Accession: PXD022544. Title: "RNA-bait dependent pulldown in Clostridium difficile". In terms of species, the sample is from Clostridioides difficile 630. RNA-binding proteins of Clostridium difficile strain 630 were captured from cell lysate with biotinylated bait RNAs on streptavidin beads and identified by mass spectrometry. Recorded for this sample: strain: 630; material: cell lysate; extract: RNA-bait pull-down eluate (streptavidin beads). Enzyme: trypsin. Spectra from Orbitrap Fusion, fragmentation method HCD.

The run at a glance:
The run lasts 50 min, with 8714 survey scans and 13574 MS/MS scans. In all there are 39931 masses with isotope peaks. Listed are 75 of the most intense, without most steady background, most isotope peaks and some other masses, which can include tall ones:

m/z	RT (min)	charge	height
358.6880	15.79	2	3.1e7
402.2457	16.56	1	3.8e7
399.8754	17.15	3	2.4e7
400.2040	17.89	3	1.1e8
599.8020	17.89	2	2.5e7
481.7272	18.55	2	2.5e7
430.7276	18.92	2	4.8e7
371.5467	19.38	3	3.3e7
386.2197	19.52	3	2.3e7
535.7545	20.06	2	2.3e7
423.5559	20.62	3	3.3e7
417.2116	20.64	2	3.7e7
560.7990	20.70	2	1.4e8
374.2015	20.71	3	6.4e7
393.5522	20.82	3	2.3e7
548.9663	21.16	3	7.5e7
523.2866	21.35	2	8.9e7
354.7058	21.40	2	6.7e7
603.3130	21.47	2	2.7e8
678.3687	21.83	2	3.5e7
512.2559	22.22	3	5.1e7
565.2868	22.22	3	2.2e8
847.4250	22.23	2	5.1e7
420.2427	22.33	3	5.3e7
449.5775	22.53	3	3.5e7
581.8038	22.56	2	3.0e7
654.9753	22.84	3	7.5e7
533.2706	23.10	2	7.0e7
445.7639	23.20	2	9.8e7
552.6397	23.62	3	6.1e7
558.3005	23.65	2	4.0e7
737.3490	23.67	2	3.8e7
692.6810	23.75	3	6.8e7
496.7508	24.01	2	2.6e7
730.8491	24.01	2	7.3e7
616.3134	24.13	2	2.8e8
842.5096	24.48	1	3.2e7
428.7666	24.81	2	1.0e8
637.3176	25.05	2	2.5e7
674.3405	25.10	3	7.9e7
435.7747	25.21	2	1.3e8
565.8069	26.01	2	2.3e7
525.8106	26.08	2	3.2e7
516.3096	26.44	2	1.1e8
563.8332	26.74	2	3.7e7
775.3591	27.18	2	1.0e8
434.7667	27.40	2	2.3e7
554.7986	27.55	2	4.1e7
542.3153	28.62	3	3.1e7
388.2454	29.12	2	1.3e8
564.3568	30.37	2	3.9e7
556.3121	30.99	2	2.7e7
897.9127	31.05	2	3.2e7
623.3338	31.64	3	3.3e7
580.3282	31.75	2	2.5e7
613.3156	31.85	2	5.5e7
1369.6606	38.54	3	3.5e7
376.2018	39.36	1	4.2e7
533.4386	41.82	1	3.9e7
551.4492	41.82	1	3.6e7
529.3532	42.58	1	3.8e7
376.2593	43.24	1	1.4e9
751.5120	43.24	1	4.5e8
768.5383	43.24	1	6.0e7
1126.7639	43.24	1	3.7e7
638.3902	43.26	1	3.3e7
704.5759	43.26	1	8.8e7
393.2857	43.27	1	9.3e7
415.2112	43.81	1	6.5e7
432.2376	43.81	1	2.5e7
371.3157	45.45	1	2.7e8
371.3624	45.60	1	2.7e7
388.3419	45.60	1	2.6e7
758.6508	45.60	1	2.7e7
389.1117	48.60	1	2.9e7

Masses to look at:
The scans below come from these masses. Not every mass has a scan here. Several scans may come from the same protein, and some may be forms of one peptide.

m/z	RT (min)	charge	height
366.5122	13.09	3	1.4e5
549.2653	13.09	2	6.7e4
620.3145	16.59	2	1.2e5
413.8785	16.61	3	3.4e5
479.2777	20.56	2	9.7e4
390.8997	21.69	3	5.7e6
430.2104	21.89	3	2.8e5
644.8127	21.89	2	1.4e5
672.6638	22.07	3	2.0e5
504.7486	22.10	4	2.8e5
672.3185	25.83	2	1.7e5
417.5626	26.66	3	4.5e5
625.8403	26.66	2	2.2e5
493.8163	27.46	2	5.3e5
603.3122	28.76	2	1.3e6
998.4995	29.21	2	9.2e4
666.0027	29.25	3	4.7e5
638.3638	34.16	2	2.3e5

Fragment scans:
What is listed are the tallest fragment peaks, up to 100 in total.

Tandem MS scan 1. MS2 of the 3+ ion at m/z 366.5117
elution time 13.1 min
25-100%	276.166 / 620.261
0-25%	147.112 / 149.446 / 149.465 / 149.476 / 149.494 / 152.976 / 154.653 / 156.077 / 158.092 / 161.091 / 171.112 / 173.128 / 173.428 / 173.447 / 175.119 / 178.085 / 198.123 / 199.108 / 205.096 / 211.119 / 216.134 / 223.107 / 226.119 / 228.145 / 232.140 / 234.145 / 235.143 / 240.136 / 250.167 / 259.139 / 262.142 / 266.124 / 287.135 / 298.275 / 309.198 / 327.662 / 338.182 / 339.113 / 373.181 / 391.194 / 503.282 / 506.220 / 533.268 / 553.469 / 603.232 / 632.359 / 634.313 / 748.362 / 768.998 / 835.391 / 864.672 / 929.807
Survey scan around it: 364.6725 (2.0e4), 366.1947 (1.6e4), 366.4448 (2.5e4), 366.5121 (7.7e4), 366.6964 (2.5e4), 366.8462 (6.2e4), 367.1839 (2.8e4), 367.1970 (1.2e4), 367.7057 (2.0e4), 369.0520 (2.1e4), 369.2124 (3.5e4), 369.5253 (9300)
Assignment: VYSKNDDTR (confidence 0.99)
Fragment annotation: y2 = 276.166; y5 = 620.261; y1 = 175.119; int. SK = 216.134; y3 = 391.194; a2 = 235.143; y4 = 506.220; y7 = 835.391; y6 = 748.362; y5-17 = 603.232; y1-17 = 158.092; y2-17 = 259.139; int. SK-18 = 198.123; y3-18 = 373.181

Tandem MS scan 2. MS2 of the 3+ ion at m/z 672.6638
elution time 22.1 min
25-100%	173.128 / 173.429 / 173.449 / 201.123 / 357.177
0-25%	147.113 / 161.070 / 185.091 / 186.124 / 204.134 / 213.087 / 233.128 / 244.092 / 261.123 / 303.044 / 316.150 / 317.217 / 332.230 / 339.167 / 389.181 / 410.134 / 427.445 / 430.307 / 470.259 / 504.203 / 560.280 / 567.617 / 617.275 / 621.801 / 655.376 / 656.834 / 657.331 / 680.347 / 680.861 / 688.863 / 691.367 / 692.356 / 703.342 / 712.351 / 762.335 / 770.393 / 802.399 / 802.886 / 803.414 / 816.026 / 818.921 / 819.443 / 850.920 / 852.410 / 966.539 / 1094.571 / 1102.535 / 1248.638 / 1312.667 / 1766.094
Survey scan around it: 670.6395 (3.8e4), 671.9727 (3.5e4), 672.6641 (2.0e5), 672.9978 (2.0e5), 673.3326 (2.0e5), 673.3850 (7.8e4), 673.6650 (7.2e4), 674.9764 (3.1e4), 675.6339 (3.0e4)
Assignment: SLDPYQAM[+15.9949]QFKTEEGKK (confidence 0.95)
Fragment annotation: a2 = 173.128; b2 = 201.123; y7 = 819.443; int. PYQ = 389.181; y14(2+) = 850.920; y14-64(2+) = 818.921; y13-64(2+) = 770.393; y3 = 332.230; b3 = 316.150; y14(3+) = 567.617; y1 = 147.113; y11 = 1312.667; y12-17(2+) = 712.351; y13(2+) = 802.399; y11(2+) M+1 = 657.331; y6 = 691.367; y11(2+) = 656.834; y8 = 966.539; y9 = 1094.571

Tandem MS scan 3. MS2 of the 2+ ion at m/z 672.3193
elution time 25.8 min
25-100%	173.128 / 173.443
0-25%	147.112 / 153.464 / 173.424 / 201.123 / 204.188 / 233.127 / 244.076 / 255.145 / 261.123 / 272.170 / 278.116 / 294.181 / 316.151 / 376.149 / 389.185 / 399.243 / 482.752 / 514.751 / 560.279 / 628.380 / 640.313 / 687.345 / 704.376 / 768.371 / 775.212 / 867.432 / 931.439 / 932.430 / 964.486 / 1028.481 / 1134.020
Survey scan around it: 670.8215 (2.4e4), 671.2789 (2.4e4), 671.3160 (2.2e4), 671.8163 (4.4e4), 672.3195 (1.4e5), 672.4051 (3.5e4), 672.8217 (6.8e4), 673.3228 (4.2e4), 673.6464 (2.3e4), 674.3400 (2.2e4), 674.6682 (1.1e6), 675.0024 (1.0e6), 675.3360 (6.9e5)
Against scan 2, the neutral mass is about 672.35 Da lighter. The peaks in common include that scan's b2, b3 and y1. Moved by the same mass, divided by the ion's charge: that scan's y11 to 640.313 (y5 here), y14(2+) to 514.751 (y8(2+) here).
Assignment: SLDPYQAM[+15.9949]QFK (confidence 0.99)
Fragment annotation: a2 = 173.128; b2 = 201.123; y5 = 640.313; y8 = 1028.481; y8-64 = 964.486; y7 = 931.439; y1 = 147.112; y2 = 294.181; int. PYQ = 389.185; y6 = 768.371; y8(2+) = 514.751; y6-64 = 704.376; y8-64(2+) = 482.752; b3 = 316.151; y7-64 = 867.432; int. DPY = 376.149

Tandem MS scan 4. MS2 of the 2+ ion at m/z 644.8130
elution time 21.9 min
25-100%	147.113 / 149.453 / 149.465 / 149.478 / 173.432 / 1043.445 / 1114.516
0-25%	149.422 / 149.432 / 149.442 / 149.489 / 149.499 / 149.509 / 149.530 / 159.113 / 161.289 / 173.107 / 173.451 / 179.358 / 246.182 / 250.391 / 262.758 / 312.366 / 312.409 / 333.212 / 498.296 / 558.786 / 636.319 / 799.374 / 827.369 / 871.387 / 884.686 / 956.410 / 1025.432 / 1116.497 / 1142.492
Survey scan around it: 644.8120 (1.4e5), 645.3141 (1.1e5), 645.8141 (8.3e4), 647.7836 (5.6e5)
Assignment: GDTSRFYESVK (confidence 0.99)
Fragment annotation: y1 = 147.113; b9 = 1043.445; a10 = 1114.516; b8 = 956.410; b9-18 = 1025.432; b7 = 827.369; y9(2+) = 558.786; y3 = 333.212; y2 = 246.182; b10 = 1142.492; a7 = 799.374

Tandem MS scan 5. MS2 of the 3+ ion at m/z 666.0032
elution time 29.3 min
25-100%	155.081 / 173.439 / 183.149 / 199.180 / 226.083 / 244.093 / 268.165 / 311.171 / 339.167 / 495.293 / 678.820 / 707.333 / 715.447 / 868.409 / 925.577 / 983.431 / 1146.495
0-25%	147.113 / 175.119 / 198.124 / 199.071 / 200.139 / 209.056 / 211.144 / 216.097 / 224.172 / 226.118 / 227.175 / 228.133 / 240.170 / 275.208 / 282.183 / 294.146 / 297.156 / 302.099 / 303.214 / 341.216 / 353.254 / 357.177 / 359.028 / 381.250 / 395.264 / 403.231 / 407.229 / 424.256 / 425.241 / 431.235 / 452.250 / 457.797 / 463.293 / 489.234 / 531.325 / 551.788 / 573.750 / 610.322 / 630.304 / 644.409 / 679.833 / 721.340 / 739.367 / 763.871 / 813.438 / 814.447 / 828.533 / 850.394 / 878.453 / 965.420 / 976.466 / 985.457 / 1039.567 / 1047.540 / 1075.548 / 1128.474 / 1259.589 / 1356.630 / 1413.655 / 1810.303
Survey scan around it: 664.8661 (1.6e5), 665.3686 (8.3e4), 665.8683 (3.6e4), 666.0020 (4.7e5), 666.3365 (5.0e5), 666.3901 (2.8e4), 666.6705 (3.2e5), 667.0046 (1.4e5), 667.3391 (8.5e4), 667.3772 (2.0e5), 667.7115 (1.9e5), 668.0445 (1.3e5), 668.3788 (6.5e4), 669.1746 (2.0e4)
Assignment: ENIIIGPIYDEEDGYKK (confidence 0.99)
Fragment annotation: y9 = 1146.495; b2 = 244.093; int. PI-28 = 183.149; y8 = 983.431; b2-18 = 226.083; y12(2+) = 707.333; int. GP = 155.081; b3-18 = 339.167; int. II-28 = 199.180; y11(2+) = 678.820; y7 = 868.409; int. IGP = 268.165; y4 = 495.293; b3 = 357.177; y12 = 1413.655; int. PI = 211.144; y10 = 1259.589; int. II = 227.175; y6 = 739.367; y5 = 610.322; y11 = 1356.630; y2 = 275.208; int. NI-28 = 200.139; y9(2+) = 573.750; y13(2+) = 763.871; y8-18 = 965.420; b4-18 = 452.250; y1 = 147.113; y9-18 = 1128.474; y7-18 = 850.394; int. IIGP = 381.250; int. PIYD = 489.234; a2 = 216.097; int. EDG = 302.099; int. NII = 341.216; int. NI = 228.133

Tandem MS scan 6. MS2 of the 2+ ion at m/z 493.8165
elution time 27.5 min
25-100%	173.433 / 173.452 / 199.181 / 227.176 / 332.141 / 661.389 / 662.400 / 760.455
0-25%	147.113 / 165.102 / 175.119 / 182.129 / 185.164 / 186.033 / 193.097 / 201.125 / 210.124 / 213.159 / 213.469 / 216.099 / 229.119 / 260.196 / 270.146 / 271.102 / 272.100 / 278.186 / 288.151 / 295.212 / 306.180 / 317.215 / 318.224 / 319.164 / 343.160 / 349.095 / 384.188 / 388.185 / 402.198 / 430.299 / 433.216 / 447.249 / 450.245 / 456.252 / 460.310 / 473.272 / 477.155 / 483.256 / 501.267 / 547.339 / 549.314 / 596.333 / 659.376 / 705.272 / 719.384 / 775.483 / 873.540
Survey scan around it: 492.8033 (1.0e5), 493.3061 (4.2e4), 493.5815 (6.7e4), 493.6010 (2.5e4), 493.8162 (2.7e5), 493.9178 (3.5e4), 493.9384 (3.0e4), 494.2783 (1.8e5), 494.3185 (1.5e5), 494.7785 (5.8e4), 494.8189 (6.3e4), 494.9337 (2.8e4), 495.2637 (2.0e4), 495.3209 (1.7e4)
Assignment: IIVNSSLIK (confidence 0.99)
Fragment annotation: a2 = 199.181; y7 = 760.455; y6 = 661.389; b2 = 227.176; y8 = 873.540; y1 = 147.113; y2 = 260.196; y5 = 547.339; int. NSSL = 402.198; int. VNSS = 388.185; b6-18 = 596.333; y4 = 460.310

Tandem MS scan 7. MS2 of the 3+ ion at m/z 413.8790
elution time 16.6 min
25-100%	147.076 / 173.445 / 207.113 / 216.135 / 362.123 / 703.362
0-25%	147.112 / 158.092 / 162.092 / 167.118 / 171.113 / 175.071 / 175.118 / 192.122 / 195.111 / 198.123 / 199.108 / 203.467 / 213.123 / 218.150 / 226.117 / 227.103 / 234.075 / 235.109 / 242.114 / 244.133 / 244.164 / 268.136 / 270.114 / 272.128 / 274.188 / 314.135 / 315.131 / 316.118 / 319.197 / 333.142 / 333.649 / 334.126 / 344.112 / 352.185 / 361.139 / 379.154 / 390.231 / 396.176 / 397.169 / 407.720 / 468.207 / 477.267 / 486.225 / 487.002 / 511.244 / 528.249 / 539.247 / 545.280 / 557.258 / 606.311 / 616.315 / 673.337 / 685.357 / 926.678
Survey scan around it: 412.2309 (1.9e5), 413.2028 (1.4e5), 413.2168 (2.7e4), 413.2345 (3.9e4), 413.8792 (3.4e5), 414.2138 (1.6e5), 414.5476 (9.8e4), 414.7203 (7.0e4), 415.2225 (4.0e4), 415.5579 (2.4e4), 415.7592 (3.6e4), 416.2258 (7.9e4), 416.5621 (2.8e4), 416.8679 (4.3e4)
Assignment: SSFSKPESATAK (confidence 0.99)
Fragment annotation: y7 = 703.362; a2 = 147.076; y1 = 147.112; y5 = 477.267; b6-18 = 616.315; b2 = 175.071; y7(2+) = 352.185; int. PES = 314.135; y7-18 = 685.357; y2 = 218.150; y3 = 319.197; y6 = 606.311; y4 = 390.231; int. PESATA = 557.258; y8-17(2+) = 407.720

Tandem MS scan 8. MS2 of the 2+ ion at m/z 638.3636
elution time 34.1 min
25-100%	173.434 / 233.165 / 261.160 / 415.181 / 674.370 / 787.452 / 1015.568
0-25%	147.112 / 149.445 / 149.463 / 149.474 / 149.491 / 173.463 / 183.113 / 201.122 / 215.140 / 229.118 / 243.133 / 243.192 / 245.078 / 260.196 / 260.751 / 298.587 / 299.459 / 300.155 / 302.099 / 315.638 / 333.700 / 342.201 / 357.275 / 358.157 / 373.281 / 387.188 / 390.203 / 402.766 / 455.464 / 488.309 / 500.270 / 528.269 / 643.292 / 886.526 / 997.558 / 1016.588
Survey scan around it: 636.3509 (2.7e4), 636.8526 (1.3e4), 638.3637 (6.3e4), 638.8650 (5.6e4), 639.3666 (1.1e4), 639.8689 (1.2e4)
Assignment: FIEVIGEDILK (confidence 0.99)
Fragment annotation: a2 = 233.165; y6 = 674.370; y9 = 1015.568; b2 = 261.160; int. IGED = 415.181; y7 = 787.452; b3 = 390.203; y8 = 886.526; int. EV-28 = 201.122; int. GED = 302.099; y2 = 260.196; int. EV = 229.118; y9-18 = 997.558; y1 = 147.112; int. IE = 243.133; y4 = 488.309; y3 = 373.281; int. IEV = 342.201; int. IE-28 = 215.140; int. IGE = 300.155; int. EDI = 358.157; int. ED = 245.078

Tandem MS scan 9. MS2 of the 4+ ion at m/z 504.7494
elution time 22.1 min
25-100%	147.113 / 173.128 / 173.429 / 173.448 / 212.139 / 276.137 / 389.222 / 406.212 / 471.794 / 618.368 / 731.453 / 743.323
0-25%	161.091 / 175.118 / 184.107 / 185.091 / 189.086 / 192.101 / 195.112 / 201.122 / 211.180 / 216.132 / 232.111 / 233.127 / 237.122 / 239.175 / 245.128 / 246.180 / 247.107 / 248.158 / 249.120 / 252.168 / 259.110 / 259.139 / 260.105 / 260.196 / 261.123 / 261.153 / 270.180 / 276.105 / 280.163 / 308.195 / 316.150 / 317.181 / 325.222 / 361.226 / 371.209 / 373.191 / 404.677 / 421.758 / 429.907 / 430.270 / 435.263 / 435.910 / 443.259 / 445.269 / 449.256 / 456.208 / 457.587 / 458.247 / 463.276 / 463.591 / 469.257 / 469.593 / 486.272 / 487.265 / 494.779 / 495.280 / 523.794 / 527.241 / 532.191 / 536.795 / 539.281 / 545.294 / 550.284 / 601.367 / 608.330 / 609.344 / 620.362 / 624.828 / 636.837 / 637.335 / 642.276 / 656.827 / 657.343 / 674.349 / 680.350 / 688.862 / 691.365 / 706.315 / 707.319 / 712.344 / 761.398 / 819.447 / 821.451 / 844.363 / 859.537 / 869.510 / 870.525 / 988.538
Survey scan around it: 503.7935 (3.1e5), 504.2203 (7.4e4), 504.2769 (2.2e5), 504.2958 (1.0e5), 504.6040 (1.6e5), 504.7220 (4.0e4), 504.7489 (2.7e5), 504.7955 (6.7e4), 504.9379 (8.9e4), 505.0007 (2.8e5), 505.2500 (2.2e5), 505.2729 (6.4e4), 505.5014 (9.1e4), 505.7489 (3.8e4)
The same neutral mass as scan 2, at another charge and at about the same time. Recurring here: that scan's b2, b3, y1, y6, y7 and y11(2+).
Assignment: SLDPYQAM[+15.9949]QFKTEEGKK (confidence 0.90)
Fragment annotation: a2 = 173.128; y1 = 147.113; b2 = 201.122; y11(2+) = 656.827; y12-17(2+) = 712.344; y11-64(2+) = 624.828; y7 = 819.447; y9-17(2+) = 539.281; y4-18 = 443.259; y6-17 = 674.349; y6 = 691.365; b3 = 316.150

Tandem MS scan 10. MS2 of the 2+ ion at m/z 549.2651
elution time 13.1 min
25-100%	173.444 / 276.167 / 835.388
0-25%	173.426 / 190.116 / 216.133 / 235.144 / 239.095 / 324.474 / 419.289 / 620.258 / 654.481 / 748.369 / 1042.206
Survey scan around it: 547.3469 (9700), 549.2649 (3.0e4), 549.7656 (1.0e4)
Same neutral mass as scan 1, in a different charge state and at about the same time. The peaks in common include scan 1's y2, y5, y6 and y7.
Assignment: VYSKNDDTR (confidence 0.99)
Fragment annotation: y2 = 276.167; y7 = 835.388; a2 = 235.144; y5 = 620.258; y6 = 748.369; int. SK = 216.133

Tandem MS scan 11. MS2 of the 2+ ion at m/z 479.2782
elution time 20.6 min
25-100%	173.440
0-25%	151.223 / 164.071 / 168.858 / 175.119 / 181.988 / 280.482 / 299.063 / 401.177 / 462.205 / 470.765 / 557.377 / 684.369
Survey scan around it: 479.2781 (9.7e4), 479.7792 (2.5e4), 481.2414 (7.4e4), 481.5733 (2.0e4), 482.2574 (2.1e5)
Assignment: REDGIIVR (confidence 0.90)
Fragment annotation: y1 = 175.119; b3 = 401.177; y5 = 557.377; precursor-17(2+) = 470.765; b6 = 684.369

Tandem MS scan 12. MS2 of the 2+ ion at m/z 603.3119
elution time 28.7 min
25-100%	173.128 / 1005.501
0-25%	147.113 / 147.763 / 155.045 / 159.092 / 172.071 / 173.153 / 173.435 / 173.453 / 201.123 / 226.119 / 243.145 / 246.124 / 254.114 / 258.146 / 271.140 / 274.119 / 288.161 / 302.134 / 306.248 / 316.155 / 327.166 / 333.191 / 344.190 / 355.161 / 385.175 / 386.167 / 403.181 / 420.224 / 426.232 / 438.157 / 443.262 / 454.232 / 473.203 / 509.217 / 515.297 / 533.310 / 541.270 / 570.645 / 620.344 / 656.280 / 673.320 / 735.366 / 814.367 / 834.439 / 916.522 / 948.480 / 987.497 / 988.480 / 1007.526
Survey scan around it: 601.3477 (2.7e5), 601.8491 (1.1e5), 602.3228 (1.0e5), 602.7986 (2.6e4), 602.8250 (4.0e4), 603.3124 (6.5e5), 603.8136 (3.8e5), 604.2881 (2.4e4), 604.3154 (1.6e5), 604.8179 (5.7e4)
Assignment: SIGNVDSLSWK (confidence 0.99)
Fragment annotation: a2 = 173.128; y9 = 1005.501; y3 = 420.224; y6 = 735.366; b2 = 201.123; y5 = 620.344; y7 = 834.439; y2 = 333.191; y1 = 147.113; int. GN = 172.071; imm. W = 159.092; y8 = 948.480; y4 = 533.310; b7 = 673.320; y9-17 = 988.480; b3 = 258.146; b4-17 = 355.161; int. GNV = 271.140; y9-18 = 987.497; int. SW-28 = 246.124; int. DSLS = 403.181; int. GNVD = 386.167; int. SW = 274.119; b5-17 = 454.232; y4-18 = 515.297; int. VDS = 302.134; b7-17 = 656.280

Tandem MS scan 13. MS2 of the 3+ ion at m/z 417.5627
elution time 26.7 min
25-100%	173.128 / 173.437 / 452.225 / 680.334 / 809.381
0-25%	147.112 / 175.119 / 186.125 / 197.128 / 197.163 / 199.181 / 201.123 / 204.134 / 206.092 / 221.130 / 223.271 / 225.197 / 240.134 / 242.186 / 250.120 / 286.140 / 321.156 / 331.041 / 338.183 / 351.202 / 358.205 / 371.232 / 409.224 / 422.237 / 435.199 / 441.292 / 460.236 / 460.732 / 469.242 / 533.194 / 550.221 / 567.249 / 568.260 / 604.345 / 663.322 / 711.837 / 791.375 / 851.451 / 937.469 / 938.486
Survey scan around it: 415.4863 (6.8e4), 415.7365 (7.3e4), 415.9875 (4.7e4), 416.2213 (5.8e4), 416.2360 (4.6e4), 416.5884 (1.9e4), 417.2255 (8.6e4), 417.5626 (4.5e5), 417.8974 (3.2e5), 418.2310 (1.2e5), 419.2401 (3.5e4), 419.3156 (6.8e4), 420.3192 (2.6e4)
Assignment: SLIKELDNYR (confidence 0.99)
Fragment annotation: a2 = 173.128; y6 = 809.381; y3 = 452.225; y5 = 680.334; y1 = 175.119; y4 = 567.249; y7 = 937.469; b2 = 201.123; y2 = 338.183; y6-18 = 791.375; y7(2+) = 469.242; y7-17(2+) = 460.732; y3-17 = 435.199; y2-17 = 321.156; int. IK = 242.186; y7-18(2+) = 460.236; y5-17 = 663.322; y4-17 = 550.221

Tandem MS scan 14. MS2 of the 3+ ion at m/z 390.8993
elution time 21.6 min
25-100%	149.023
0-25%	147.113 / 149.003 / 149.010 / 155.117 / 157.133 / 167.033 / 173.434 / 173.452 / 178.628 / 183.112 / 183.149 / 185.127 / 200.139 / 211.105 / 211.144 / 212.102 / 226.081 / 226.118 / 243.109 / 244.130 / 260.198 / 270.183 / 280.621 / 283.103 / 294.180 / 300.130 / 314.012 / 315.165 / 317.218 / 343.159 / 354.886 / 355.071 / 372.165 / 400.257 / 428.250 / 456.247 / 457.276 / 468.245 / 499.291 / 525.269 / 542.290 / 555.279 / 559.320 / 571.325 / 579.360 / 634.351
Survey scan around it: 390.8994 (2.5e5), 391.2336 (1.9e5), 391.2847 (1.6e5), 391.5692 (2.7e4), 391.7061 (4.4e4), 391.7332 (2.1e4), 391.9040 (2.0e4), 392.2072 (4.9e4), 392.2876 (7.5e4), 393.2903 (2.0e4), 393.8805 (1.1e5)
Assignment: EKLQNQLGIK (confidence 0.55)
Fragment annotation: y1 = 147.113; y8(2+) = 457.276; b4 = 499.291; y3 = 317.218; b8(2+) = 456.247; y2 = 260.198

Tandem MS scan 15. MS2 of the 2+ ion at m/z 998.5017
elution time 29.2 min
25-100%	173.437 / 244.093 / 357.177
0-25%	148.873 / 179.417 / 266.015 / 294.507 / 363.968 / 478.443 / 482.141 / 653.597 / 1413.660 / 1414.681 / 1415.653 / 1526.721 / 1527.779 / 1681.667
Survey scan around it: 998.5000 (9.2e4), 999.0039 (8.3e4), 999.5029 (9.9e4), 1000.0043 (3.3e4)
Same neutral mass as scan 5, in a different charge state and at about the same time. Shared peaks include scan 5's b2, b3 and y12.
Assignment: ENIIIGPIYDEEDGYKK (confidence 0.90)
Fragment annotation: b2 = 244.093; b3 = 357.177; y12 = 1413.660; y13 = 1526.721

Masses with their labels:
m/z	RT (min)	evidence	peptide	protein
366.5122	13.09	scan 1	VYSKNDDTR	Uncharacterized protein (Q18AY6)
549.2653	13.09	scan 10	VYSKNDDTR	Uncharacterized protein (Q18AY6)
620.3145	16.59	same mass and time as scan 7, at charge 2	SSFSKPESATAK	Peptidyl-prolyl isomerase (Q18BM5)
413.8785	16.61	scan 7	SSFSKPESATAK	Peptidyl-prolyl isomerase (Q18BM5)
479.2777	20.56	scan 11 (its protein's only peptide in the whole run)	REDGIIVR	abfD (rests on one peptide)
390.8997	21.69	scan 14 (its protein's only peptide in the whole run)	EKLQNQLGIK (uncertain)	Uncharacterized protein (Q188D2), if the peptide is right (rests on one peptide)
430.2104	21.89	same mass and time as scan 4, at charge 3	GDTSRFYESVK	Uncharacterized protein (Q18AY6)
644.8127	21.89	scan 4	GDTSRFYESVK	Uncharacterized protein (Q18AY6)
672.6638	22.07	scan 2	SLDPYQAM[+15.9949]QFKTEEGKK	Peptidyl-prolyl isomerase (Q18BM5)
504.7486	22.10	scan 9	SLDPYQAM[+15.9949]QFKTEEGKK	Peptidyl-prolyl isomerase (Q18BM5)
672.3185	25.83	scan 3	SLDPYQAM[+15.9949]QFK	Peptidyl-prolyl isomerase (Q18BM5)
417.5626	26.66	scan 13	SLIKELDNYR	Uncharacterized protein (Q18AY6)
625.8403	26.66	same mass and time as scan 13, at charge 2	SLIKELDNYR	Uncharacterized protein (Q18AY6)
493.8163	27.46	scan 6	IIVNSSLIK	Ferredoxin/flavodoxin oxidoreductase,gamma subunit (Q18CK6)
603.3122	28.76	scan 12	SIGNVDSLSWK	Uncharacterized protein (Q18AY6)
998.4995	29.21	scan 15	ENIIIGPIYDEEDGYKK	Uncharacterized protein (Q18AY6)
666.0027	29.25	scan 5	ENIIIGPIYDEEDGYKK	Uncharacterized protein (Q18AY6)
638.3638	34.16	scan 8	FIEVIGEDILK	Uncharacterized protein (Q18AY6)

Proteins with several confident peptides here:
- Scans 1, 4, 5, 8, 10, 12, 13 and 15: 6 peptides of Uncharacterized protein (CD630_11240, Q18AY6). These scans cover residues 2-12, 30-57, 162-172, 202-211 and 218-226 of its 326 residues.
- Scans 2, 3, 7 and 9: 3 peptides of Peptidyl-prolyl isomerase (CD630_13570, Q18BM5). These scans cover residues 25-41 and 108-119 of its 251 residues.